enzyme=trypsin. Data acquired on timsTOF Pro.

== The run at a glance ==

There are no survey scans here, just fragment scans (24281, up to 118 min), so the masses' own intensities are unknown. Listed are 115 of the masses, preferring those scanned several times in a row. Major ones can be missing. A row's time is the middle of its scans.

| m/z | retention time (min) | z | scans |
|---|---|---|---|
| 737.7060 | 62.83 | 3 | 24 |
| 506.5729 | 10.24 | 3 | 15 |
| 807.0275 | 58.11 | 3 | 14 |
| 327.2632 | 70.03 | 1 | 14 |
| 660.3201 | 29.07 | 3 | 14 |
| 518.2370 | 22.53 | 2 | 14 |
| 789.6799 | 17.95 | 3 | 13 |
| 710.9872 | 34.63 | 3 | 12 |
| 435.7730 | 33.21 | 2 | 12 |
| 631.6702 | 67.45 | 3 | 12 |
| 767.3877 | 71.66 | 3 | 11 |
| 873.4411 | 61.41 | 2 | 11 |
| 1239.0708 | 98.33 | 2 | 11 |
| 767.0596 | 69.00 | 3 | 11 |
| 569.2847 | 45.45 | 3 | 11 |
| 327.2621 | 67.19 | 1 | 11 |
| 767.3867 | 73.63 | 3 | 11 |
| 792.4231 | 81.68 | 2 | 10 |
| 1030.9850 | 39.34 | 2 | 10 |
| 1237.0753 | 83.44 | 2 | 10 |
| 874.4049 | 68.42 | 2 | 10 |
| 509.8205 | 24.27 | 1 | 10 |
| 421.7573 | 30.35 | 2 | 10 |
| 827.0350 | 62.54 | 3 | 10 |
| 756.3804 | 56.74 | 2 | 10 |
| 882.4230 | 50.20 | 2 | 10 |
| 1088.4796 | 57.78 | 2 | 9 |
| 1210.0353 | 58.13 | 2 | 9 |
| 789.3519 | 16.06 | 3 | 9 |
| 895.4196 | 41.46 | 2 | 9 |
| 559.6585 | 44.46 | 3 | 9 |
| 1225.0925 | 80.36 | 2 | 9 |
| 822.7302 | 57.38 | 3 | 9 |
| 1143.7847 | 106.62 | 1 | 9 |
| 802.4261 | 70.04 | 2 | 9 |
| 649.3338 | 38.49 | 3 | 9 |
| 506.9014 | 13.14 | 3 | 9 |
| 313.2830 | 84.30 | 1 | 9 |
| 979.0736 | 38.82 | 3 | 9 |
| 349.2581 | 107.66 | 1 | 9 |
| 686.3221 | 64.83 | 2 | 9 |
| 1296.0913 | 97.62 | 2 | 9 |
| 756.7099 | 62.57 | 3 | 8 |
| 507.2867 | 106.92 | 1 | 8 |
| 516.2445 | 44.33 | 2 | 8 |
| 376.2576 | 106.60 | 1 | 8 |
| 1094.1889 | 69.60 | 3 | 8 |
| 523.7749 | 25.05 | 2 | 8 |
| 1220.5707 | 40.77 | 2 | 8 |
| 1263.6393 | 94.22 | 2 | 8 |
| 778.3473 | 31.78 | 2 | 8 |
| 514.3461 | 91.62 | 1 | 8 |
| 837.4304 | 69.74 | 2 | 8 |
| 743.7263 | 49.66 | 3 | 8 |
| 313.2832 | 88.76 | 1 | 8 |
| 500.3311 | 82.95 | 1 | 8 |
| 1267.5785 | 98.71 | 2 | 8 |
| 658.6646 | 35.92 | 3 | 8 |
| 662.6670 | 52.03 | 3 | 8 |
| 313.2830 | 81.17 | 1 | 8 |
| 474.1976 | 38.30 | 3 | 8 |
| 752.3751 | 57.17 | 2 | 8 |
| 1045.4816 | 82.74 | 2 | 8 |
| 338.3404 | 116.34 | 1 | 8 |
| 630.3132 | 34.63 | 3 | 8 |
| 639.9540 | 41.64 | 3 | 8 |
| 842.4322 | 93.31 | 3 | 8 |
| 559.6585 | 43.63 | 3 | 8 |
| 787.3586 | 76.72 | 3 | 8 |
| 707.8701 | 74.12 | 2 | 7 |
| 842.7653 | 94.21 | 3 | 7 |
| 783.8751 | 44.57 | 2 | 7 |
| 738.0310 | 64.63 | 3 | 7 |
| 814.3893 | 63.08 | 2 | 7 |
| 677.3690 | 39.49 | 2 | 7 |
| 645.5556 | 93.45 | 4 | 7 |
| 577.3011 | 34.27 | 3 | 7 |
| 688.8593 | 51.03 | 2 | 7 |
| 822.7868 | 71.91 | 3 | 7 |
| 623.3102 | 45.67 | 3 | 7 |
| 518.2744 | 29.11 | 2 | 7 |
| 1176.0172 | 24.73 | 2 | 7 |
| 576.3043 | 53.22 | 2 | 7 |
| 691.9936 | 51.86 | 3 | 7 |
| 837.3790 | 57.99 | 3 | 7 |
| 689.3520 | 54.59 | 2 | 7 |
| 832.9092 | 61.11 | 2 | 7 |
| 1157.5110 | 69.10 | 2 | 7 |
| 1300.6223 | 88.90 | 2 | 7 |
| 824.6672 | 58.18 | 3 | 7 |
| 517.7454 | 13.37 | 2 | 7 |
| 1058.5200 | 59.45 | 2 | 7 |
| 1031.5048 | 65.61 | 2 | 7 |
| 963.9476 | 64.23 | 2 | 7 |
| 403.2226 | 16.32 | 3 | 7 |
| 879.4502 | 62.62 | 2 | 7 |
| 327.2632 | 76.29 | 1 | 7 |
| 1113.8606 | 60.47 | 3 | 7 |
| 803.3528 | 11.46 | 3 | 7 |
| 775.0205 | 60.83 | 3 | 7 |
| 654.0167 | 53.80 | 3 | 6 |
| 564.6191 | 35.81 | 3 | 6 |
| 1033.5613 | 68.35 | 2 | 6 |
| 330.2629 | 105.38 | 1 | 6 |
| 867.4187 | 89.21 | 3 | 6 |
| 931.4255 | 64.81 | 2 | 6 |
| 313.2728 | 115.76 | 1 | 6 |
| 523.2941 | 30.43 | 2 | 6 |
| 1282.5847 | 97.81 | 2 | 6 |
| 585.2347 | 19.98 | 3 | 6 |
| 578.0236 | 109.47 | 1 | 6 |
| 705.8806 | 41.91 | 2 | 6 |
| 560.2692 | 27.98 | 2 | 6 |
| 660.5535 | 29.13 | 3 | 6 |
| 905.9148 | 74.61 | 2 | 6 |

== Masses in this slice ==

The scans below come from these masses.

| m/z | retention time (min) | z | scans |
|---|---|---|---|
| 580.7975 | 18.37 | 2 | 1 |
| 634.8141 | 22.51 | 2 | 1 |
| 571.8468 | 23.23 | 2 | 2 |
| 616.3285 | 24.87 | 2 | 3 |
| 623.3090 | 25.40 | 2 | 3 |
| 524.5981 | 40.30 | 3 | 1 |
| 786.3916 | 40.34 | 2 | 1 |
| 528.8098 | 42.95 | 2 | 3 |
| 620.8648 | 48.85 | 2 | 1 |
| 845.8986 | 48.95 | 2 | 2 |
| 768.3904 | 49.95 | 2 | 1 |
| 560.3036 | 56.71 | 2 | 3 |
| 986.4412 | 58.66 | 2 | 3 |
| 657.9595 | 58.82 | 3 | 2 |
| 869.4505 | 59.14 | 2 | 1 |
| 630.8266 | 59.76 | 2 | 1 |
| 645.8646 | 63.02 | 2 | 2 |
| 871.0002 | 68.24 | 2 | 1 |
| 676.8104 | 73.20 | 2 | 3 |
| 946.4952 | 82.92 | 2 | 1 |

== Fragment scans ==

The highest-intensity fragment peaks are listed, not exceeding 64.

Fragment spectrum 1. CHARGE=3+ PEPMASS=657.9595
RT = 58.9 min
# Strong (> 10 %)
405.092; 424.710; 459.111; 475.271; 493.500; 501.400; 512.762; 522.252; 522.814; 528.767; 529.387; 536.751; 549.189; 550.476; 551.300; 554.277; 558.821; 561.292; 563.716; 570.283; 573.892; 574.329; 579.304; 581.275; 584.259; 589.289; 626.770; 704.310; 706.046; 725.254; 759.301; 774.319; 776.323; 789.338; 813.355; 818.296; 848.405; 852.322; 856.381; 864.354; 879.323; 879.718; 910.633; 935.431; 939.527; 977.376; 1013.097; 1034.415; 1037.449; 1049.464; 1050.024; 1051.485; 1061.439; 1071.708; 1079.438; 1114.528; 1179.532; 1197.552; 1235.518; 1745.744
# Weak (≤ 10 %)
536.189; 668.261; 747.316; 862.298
Call: NITADNM[Oxidation]FNSPDGIGFDK
Match probability: 60%
Lower-ranked matches: other, 40%
Marked peaks:
- 848.405: y8
- 776.323: b7
- 813.355: y15-H2O^2
- 864.354: y16-NH3^2
- 1179.532: y11-NH3
- 579.304: y5
- 561.292: y5-H2O
- 424.710: y8^2
- 1037.449: b9
- 759.301: b7-NH3
- 935.431: y9
- 1049.464: y10

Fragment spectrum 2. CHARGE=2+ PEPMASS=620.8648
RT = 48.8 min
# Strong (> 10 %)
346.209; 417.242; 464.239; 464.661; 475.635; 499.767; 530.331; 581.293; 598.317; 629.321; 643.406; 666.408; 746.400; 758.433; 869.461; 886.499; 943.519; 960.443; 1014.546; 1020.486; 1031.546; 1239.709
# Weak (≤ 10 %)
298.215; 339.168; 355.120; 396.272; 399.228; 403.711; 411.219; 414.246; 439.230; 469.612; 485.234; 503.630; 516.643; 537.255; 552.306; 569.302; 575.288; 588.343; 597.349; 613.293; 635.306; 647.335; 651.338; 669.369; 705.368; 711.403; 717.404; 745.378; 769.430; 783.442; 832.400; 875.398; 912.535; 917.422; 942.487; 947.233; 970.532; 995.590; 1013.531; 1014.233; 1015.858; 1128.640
Call: ILAGQDLIAQAK
Match probability: 99%
Marked peaks:
- 1014.546: y10
- 943.519: y9
- 758.433: y7
- 530.331: y5
- 869.461: y8-NH3
- 417.242: y4
- 581.293: b6-NH3
- 598.317: b6
- 643.406: y6
- 346.209: y3
- 886.499: y8
- 711.403: b7
- 298.215: b3

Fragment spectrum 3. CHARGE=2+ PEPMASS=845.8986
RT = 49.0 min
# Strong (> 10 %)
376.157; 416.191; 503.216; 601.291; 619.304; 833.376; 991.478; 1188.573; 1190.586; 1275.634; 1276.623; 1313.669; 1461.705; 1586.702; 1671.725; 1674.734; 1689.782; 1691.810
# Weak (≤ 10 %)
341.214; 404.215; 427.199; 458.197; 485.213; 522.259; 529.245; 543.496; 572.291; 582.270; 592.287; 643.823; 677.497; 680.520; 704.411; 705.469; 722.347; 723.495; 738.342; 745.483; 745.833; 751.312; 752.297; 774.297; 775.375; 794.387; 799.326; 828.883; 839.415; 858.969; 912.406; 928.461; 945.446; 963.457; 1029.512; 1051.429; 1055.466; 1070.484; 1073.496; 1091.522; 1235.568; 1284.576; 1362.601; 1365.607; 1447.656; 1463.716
Call: TQWSPTGTNVPDYPK
Match probability: 99%
Marked peaks:
- 1188.573: y11
- 619.304: y5
- 1461.705: y13
- 503.216: b4
- 1275.634: y12
- 416.191: b3
- 601.291: y5-H2O
- 1447.656: b13
- 1055.466: b10-NH3
- 1091.522: y10
- 582.270: b5-H2O
- 722.347: y13-H2O^2
- 522.259: y4
- 1284.576: b12
- 485.213: b4-H2O

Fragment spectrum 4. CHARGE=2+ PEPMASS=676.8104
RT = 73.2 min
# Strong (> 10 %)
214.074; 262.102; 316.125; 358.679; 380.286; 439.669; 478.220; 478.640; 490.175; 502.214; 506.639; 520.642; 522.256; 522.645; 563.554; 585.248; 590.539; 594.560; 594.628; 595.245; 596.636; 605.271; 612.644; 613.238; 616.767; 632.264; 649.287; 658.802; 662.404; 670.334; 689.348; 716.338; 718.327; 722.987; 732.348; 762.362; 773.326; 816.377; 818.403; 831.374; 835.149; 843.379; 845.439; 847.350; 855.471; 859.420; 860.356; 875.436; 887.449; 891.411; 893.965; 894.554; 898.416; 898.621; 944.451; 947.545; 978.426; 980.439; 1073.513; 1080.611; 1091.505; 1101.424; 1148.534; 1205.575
Call: LSEGSEIDFLGGE
Match probability: 99%
Marked peaks:
- 831.374: b8
- 716.338: b7
- 522.256: y5
- 978.426: b9
- 262.102: y3
- 1073.513: b10-H2O
- 1091.505: b10
- 1148.534: b11
- 1205.575: b12
- 585.248: b6-H2O
- 732.348: y7-H2O

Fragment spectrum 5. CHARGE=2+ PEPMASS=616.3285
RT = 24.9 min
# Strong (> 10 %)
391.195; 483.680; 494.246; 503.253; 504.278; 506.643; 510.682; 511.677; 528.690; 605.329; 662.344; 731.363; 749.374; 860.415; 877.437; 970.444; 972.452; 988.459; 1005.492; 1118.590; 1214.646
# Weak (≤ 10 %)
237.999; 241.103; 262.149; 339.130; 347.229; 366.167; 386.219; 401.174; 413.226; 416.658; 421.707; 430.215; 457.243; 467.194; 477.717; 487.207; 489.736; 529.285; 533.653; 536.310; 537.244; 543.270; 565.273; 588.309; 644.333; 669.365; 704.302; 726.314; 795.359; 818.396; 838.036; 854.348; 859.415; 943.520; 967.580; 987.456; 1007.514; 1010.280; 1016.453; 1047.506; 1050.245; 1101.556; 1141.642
Call: LLQQSGTLQ[Deamidated]SR
Match probability: 99%
Marked peaks:
- 877.437: y8
- 749.374: y7
- 494.246: y9-H2O^2
- 860.415: y8-NH3
- 1005.492: y9
- 988.459: y9-NH3
- 662.344: y6
- 503.253: y9^2
- 605.329: y5
- 504.278: y4
- 731.363: y7-H2O
- 391.195: y3
- 1118.590: y10
- 859.415: y8-H2O
- 262.149: y2
- 644.333: y6-H2O
- 430.215: y8-H2O^2
- 457.243: LQQS internal
- 1101.556: y10-NH3
- 588.309: y5-NH3

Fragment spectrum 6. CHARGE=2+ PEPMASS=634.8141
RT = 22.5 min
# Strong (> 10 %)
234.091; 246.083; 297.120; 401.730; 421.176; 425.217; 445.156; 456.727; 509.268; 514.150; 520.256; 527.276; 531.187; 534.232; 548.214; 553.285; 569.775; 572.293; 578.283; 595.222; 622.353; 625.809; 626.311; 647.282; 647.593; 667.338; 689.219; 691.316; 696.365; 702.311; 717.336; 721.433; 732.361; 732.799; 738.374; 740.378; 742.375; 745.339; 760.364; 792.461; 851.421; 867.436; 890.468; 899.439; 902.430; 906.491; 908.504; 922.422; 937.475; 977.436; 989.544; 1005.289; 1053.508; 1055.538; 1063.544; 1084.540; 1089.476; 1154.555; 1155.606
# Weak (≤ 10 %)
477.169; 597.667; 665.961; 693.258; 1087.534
Call: NTM[Oxidation]NAVIAYQK
Match probability: 99%
Marked peaks:
- 906.491: y8
- 792.461: y7
- 622.353: y5
- 626.311: p-NH3^2
- 989.544: y9-CH4SO
- 509.268: y4
- 548.214: b5
- 721.433: y6
- 531.187: b5-NH3
- 625.809: p-H2O^2
- 696.365: b7-CH4SO
- 527.276: y9^2
- 647.282: b6
- 977.436: b9-NH3
- 760.364: b7
- 477.169: b4

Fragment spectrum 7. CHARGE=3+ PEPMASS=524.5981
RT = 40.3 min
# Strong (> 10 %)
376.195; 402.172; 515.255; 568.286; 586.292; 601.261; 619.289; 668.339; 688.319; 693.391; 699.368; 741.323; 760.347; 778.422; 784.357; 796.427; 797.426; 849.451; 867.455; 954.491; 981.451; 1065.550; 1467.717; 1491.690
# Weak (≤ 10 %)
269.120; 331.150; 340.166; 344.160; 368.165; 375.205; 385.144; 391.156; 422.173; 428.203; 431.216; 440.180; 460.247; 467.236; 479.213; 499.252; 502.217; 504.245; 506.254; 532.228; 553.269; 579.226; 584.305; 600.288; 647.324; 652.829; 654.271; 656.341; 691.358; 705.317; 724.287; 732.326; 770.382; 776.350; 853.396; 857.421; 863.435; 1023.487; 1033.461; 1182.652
Call: NFLDQSAPLASGSHK
Match probability: 99%
Marked peaks:
- 796.427: y8
- 699.368: y7
- 586.292: y6
- 778.422: y8-H2O
- 515.255: y5
- 867.455: y9
- 954.491: y10
- 568.286: y6-H2O
- 1065.550: y11-NH3
- 849.451: y9-H2O
- 601.261: b5-NH3
- 647.324: y13-NH3^2
- 375.205: b3
- 504.245: FLDQ internal
- 600.288: b5-H2O
- 776.350: b7
- 705.317: b6

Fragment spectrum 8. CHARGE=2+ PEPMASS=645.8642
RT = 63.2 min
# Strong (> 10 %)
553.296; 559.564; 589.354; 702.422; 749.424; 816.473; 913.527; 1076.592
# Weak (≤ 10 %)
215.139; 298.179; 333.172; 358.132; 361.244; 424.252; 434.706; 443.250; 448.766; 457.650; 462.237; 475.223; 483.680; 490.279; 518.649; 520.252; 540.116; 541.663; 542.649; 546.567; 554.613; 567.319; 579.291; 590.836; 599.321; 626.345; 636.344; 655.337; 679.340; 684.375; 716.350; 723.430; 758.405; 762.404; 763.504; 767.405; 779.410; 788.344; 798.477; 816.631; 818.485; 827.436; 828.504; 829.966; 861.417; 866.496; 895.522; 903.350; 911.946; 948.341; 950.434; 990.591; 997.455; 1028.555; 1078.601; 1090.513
Call: TLYPNIVETIK
Match probability: 99%
Marked peaks:
- 913.527: y8
- 1076.592: y9
- 553.296: PNIVE internal
- 702.422: y6
- 589.354: y5
- 816.473: y7
- 490.279: y4
- 215.139: b2
- 424.252: PNIV internal
- 684.375: b6-H2O
- 448.766: y8-NH3^2
- 895.522: y8-H2O
- 443.250: IVET internal
- 361.244: y3
- 798.477: y7-H2O

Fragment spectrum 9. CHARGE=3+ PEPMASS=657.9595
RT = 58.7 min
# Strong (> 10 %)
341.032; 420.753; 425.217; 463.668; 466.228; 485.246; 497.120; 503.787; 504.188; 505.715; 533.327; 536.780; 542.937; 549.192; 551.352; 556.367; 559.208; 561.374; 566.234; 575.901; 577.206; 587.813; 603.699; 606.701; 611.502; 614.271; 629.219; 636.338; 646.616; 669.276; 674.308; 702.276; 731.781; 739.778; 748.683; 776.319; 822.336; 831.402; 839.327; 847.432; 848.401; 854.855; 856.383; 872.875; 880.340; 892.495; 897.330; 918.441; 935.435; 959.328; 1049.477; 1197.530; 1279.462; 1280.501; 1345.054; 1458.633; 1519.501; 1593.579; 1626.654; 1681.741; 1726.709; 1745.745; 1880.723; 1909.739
Call: NITADNM[Oxidation]FNSPDGIGFDK
Match probability: 90%
Marked peaks:
- 848.401: y8
- 1726.709: y16-H2O
- 776.319: b7
- 1049.477: y10
- 935.435: y9
- 466.228: y4
- 1626.654: y15-NH3
- 822.336: y15^2
- 872.875: y16^2
- 636.338: y6
- 831.402: y8-NH3

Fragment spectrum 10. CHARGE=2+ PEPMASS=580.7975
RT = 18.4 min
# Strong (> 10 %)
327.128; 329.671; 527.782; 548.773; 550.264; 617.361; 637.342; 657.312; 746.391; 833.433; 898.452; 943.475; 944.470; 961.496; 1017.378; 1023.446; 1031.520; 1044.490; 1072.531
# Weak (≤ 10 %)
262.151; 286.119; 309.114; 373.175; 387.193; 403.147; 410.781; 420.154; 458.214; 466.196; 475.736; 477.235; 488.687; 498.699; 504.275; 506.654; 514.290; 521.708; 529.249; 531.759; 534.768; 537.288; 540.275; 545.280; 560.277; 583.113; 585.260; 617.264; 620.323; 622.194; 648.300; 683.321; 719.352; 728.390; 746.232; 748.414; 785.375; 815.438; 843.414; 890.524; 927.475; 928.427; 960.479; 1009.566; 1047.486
Call: AQQSELIESR
Match probability: 99%
Marked peaks:
- 961.496: y8
- 833.433: y7
- 617.361: y5
- 746.391: y6
- 944.470: y8-NH3
- 1072.531: y9-NH3
- 657.312: b6
- 943.475: y8-H2O
- 545.280: y9^2
- 815.438: y7-H2O
- 262.151: y2
- 728.390: y6-H2O
- 504.275: y4

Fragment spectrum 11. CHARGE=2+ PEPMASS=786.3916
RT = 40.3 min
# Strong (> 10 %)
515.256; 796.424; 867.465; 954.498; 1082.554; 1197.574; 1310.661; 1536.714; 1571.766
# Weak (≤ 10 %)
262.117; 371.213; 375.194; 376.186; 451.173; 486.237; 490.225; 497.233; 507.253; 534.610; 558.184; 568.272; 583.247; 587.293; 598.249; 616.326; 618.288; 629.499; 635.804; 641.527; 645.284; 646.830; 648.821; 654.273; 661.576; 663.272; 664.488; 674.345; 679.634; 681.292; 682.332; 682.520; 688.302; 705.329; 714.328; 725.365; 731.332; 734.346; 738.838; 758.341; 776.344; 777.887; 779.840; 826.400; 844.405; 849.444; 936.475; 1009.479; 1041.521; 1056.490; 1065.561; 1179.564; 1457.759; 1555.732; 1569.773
Same neutral mass as scan 7, at another charge and at about the same time. The peaks in common include that scan's b6, b7, y5, y8, y9 and y10.
Call: NFLDQSAPLASGSHK
Match probability: 99%
Marked peaks:
- 1571.766: p
- 796.424: y8
- 954.498: y10
- 1197.574: y12
- 1082.554: y11
- 867.465: y9
- 515.256: y5
- 1310.661: y13
- 776.344: b7
- 758.341: b7-H2O
- 618.288: b5
- 1457.759: y14
- 490.225: b4
- 777.887: p-NH3^2
- 1179.564: y12-H2O
- 646.830: y13-H2O^2
- 262.117: b2
- 688.302: b6-NH3
- 705.329: b6
- 936.475: y10-H2O
- 849.444: y9-H2O
- 376.186: FLD internal

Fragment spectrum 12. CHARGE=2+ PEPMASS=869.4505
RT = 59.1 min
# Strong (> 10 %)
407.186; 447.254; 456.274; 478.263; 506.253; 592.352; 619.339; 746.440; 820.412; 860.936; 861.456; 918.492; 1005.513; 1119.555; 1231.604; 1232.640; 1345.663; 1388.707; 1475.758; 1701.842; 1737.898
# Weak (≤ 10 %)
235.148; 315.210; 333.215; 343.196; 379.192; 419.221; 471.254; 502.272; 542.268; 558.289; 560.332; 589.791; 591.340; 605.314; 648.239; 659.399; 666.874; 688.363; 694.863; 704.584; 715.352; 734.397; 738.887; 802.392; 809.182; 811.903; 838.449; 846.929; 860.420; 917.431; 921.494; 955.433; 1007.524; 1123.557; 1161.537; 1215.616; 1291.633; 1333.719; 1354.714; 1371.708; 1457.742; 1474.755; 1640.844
Call: VYSGVLNSGDSVINSVK
Match probability: 99%
Marked peaks:
- 1119.555: y11
- 1475.758: y15
- 1005.513: y10
- 1232.640: y12
- 861.456: y8
- 918.492: y9
- 506.253: b5
- 619.339: b6
- 478.263: a5
- 746.440: y7
- 860.936: p-NH3^2
- 407.186: b4
- 447.254: y4
- 820.412: b8
- 1388.707: y14
- 1161.537: b12-NH3
- 560.332: y5
- 802.392: b8-H2O
- 333.215: y3
- 659.399: y6
- 1457.742: y15-H2O
- 1215.616: y12-NH3
- 694.863: y14^2
- 591.340: a6
- 860.420: b9-NH3
- 379.192: a4
- 1371.708: y14-NH3
- 235.148: a2
- 1291.633: b13

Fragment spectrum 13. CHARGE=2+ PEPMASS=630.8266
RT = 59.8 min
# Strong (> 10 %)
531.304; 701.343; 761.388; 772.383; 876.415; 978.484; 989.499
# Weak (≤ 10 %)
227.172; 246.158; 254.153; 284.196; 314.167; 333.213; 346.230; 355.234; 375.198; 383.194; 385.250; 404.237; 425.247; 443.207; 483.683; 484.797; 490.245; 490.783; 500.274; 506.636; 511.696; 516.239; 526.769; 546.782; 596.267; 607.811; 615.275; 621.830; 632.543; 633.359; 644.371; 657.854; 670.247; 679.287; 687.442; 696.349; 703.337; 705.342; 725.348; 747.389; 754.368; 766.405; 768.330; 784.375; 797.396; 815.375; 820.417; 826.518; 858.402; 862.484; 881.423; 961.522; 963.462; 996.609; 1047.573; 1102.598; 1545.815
Call: GTLIDETWVAR
Match probability: 99%
Marked peaks:
- 876.415: y7
- 989.499: y8
- 761.388: y6
- 531.304: y4
- 858.402: y7-H2O
- 1102.598: y9
- 621.830: p-H2O^2
- 246.158: y2
- 385.250: b4
- 254.153: b3-H2O
- 500.274: b5

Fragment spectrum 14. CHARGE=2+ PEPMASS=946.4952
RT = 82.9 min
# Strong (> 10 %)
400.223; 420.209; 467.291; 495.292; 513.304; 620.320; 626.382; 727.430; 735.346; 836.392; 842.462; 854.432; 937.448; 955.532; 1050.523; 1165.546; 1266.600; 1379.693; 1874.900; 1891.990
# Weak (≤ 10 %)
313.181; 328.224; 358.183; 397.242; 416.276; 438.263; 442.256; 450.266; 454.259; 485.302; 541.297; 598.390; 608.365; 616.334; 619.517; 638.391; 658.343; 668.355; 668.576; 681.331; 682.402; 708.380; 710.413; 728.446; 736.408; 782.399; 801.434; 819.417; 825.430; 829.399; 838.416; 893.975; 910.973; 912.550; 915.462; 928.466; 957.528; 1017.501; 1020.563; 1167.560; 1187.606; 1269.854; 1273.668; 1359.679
Call: ALAGSLLTDITTDSLGTDK
Match probability: 99%
Marked peaks:
- 1379.693: y13
- 937.448: y9
- 1266.600: y12
- 955.532: b10
- 495.292: b6-H2O
- 513.304: b6
- 1050.523: y10
- 1165.546: y11
- 626.382: b7
- 836.392: y8
- 854.432: y17^2
- 400.223: b5
- 420.209: y4
- 620.320: y6
- 727.430: b8
- 842.462: b9
- 735.346: y7
- 485.302: a6
- 598.390: a7
- 608.365: b7-H2O
- 910.973: y18^2
- 313.181: b4
- 681.331: y13-H2O^2
- 1359.679: b14

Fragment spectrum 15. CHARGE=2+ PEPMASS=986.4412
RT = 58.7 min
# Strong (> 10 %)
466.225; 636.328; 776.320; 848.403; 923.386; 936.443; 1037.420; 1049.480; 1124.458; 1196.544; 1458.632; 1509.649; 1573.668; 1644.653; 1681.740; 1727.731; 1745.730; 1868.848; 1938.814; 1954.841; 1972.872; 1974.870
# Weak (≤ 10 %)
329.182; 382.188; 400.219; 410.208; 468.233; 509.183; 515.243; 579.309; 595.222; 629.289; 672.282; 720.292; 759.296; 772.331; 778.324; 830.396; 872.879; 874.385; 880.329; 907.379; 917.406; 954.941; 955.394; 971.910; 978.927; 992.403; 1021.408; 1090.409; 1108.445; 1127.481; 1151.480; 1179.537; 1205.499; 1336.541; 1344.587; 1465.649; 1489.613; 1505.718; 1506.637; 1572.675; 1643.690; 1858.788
Same neutral mass as scan 9, at another charge and at about the same time. Shared peaks include that scan's b7, y4, y6, y8, y10 and y16^2.
Call: NITADNM[Oxidation]FNSPDGIGFDK
Match probability: 99%
Marked peaks:
- 848.403: y8
- 466.225: y4
- 1196.544: y11
- 1049.480: y10
- 1124.458: b10
- 1727.731: y16-NH3
- 1037.420: b9
- 776.320: b7
- 636.328: y6
- 923.386: b8
- 872.879: y16^2
- 1336.541: b12
- 468.233: y9^2
- 1643.690: y15
- 830.396: y8-H2O
- 759.296: b7-NH3
- 1572.675: y14
- 629.289: b6
- 579.309: y5
- 1506.637: b14
- 515.243: b5
- 400.219: b4
- 1489.613: b14-NH3
- 778.324: y14-NH3^2
- 1179.537: y11-NH3
- 329.182: b3

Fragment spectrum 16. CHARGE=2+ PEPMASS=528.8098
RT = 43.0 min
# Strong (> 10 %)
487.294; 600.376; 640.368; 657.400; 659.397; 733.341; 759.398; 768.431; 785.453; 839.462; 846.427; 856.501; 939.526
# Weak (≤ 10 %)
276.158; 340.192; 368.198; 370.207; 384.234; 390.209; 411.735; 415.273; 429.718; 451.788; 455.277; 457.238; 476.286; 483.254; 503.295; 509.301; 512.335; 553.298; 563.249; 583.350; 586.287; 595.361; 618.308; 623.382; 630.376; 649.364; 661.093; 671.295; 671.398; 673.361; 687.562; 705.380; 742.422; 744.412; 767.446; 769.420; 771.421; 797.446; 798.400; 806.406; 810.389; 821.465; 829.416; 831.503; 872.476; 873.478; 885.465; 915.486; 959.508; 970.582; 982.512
Call: SLAQGIAQLR
Match probability: 99%
Marked peaks:
- 856.501: y8
- 657.400: y6
- 785.453: y7
- 768.431: y7-NH3
- 839.462: y8-NH3
- 487.294: y4
- 640.368: y6-NH3
- 600.376: y5
- 583.350: y5-NH3
- 370.207: LAQG internal
- 457.238: b5
- 769.420: b8
- 553.298: b6-NH3

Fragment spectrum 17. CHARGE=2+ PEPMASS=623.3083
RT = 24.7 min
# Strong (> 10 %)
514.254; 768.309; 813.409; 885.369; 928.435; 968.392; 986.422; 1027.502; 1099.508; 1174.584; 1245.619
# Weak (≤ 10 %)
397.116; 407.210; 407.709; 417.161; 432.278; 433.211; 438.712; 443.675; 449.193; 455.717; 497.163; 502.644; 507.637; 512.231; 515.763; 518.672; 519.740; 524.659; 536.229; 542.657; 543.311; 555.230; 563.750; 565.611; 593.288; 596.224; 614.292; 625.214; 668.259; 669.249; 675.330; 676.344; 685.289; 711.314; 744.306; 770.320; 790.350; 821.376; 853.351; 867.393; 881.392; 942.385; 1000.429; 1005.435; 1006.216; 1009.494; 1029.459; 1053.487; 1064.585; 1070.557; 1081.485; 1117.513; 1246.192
Call: AFVDHDEATLK
Match probability: 99%
Marked peaks:
- 1174.584: y10
- 928.435: y8
- 1027.502: y9
- 813.409: y7
- 514.254: y9^2
- 986.422: b9
- 968.392: b9-H2O
- 885.369: b8
- 1099.508: b10
- 614.292: p-H2O^2
- 685.289: b6
- 1081.485: b10-H2O
- 543.311: y5-H2O
- 1009.494: y9-H2O
- 497.163: DHDE internal
- 433.211: b4
- 455.717: y8-H2O^2
- 417.161: DEAT internal
- 432.278: y4
- 407.210: y7^2
- 676.344: y6

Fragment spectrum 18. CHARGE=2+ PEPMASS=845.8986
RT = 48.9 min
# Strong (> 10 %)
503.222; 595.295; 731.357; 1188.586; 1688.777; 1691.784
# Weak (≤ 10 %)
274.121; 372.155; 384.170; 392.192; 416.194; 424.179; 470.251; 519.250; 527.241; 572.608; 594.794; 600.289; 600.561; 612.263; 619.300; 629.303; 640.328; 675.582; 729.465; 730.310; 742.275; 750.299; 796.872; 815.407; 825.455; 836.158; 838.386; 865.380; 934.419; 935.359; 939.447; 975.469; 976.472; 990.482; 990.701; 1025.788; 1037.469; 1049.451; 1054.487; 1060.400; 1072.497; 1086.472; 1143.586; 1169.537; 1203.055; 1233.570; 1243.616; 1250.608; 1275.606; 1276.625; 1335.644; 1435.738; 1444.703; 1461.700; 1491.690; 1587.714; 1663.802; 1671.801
The same precursor as scan 3 and at about the same time. Recurring here: scan 3's b3, b4, y5, y11, y12 and y13.
Call: TQWSPTGTNVPDYPK
Match probability: 99%
Marked peaks:
- 1188.586: y11
- 503.222: b4
- 731.357: y13^2
- 1461.700: y13
- 1072.497: b10
- 1275.606: y12
- 619.300: y5
- 1444.703: y13-NH3
- 990.482: y9
- 416.194: b3
- 594.794: y11^2
- 1054.487: b10-H2O
- 629.303: y12-H2O^2
- 1169.537: b11
- 815.407: y7-NH3
- 600.289: b5

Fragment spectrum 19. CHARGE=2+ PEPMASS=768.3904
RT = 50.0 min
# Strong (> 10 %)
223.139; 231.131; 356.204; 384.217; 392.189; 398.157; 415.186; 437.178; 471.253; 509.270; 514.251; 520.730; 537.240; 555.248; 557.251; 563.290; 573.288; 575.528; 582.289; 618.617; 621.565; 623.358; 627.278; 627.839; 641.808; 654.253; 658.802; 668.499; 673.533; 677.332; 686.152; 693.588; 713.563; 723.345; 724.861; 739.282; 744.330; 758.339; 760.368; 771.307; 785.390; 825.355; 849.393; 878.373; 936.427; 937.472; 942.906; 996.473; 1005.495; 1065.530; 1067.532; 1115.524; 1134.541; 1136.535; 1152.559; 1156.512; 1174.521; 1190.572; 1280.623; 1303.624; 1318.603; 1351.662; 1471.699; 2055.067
Call: AIAQSQWEIYAQK
Match probability: 99%
Marked peaks:
- 509.270: y4
- 785.390: b7
- 1152.559: y9
- 1280.623: y10
- 1134.541: y9-H2O
- 384.217: b4
- 582.289: b6-NH3
- 937.472: y7
- 1351.662: y11
- 1065.530: y8
- 1190.572: b10
- 471.253: b5

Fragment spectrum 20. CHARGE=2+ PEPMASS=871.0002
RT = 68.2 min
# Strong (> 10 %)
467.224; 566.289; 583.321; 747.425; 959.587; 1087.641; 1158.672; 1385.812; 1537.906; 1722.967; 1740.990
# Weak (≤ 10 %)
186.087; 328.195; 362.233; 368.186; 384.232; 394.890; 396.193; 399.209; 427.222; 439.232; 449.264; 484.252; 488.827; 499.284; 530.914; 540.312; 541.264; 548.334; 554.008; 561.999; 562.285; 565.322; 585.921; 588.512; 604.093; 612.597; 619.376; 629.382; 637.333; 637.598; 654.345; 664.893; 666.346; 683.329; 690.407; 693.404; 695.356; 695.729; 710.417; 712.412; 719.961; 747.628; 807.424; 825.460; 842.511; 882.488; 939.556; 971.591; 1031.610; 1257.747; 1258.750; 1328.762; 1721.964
Call: [Carbamidomethyl]-GAGIGAVAGAVLGAAVSSKK
Match probability: 40%
Lower-ranked matches: other, 60%
Marked peaks:
- 1740.990: p
- 1158.672: y13
- 1087.641: y12
- 747.425: y8
- 1385.812: y16
- 959.587: y10
- 583.321: b7
- 1537.906: y18-H2O
- 654.345: b8
- 1328.762: y15
- 1258.750: y14 M+1
- 664.893: y15^2
- 619.376: y6
- 693.404: y16^2
- 1257.747: y14
- 484.252: b6
- 629.382: y14^2
- 362.233: y3
- 186.087: b2
- 449.264: y4
- 548.334: y5
- 690.407: y7
- 842.511: y9-H2O

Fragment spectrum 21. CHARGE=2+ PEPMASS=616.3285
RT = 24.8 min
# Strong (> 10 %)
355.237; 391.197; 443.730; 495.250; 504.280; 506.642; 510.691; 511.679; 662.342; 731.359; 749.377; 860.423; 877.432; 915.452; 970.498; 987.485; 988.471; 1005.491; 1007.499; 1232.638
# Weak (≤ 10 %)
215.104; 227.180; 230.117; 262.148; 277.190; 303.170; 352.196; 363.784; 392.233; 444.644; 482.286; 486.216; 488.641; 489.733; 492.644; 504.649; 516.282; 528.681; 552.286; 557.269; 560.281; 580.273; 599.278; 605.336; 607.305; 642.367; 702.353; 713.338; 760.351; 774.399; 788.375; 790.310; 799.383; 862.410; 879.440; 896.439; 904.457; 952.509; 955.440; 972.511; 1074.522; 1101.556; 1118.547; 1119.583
Same precursor as scan 5 and at about the same time. Recurring here: scan 5's y2, y3, y4, y5, y6, y7, y8 and y9.
Call: LLQQSGTLQ[Deamidated]SR
Match probability: 99%
Marked peaks:
- 877.432: y8
- 749.377: y7
- 1005.491: y9
- 988.471: y9-NH3
- 662.342: y6
- 987.485: y9-H2O
- 355.237: b3
- 504.280: y4
- 391.197: y3
- 860.423: y8-NH3
- 731.359: y7-H2O
- 605.336: y5
- 303.170: y5^2
- 1101.556: y10-NH3
- 262.148: y2
- 952.509: b9-H2O

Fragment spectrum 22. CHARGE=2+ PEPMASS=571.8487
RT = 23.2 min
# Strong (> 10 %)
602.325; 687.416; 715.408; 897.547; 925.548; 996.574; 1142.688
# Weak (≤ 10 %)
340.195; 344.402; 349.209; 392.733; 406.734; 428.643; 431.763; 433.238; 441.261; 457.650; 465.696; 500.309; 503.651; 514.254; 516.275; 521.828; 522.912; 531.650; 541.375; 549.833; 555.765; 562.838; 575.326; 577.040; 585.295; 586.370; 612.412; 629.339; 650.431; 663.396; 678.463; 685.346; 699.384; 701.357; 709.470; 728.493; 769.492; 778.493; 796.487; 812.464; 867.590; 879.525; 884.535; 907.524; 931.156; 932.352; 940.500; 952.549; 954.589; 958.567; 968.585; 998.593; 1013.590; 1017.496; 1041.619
Call: TSSVRALPLAK
Match probability: 99%
Marked peaks:
- 1142.688: p
- 925.548: b9
- 715.408: b7
- 996.574: b10
- 897.547: a9
- 687.416: a7
- 602.325: b6
- 349.209: b7-H2O^2
- 968.585: a10
- 612.412: y6
- 406.734: b8^2
- 541.375: y5
- 562.838: p-H2O^2
- 514.254: b5-NH3
- 812.464: b8
- 585.295: b6-NH3
- 907.524: b9-H2O
- 867.590: y8

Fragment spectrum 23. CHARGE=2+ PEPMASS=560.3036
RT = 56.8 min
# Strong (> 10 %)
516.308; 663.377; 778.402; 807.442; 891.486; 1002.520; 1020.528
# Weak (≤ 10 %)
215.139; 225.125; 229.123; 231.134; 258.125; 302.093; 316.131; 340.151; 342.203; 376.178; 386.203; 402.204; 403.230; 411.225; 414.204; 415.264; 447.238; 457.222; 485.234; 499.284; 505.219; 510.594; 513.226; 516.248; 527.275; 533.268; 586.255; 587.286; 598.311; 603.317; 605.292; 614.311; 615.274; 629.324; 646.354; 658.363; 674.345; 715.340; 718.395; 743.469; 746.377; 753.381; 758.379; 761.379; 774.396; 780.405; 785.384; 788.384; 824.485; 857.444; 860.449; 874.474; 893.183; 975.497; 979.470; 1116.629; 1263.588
Call: VEIDFINAAK
Match probability: 99%
Marked peaks:
- 891.486: y8
- 778.402: y7
- 1020.528: y9
- 663.377: y6
- 1002.520: y9-H2O
- 516.308: y5
- 403.230: y4
- 386.203: y4-NH3
- 499.284: y5-NH3
- 457.222: b4
- 646.354: y6-NH3
- 761.379: y7-NH3
- 342.203: b3

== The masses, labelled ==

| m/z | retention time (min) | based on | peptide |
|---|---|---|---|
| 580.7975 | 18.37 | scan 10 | AQQSELIESR |
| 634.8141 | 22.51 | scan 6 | NTM[Oxidation]NAVIAYQK |
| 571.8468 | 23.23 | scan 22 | TSSVRALPLAK |
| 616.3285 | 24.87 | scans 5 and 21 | LLQQSGTLQ[Deamidated]SR |
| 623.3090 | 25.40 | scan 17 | AFVDHDEATLK |
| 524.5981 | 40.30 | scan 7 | NFLDQSAPLASGSHK |
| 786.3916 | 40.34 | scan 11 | NFLDQSAPLASGSHK |
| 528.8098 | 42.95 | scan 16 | SLAQGIAQLR |
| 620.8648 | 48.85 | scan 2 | ILAGQDLIAQAK |
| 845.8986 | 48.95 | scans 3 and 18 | TQWSPTGTNVPDYPK |
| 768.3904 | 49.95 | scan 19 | AIAQSQWEIYAQK |
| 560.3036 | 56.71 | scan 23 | VEIDFINAAK |
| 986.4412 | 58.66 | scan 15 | NITADNM[Oxidation]FNSPDGIGFDK |
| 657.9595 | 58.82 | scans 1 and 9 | NITADNM[Oxidation]FNSPDGIGFDK |
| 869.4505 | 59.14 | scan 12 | VYSGVLNSGDSVINSVK |
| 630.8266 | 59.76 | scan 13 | GTLIDETWVAR |
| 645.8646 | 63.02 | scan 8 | TLYPNIVETIK |
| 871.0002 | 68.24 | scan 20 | [Carbamidomethyl]-GAGIGAVAGAVLGAAVSSKK (only a guess) |
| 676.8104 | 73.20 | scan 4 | LSEGSEIDFLGGE |
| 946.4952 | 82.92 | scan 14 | ALAGSLLTDITTDSLGTDK |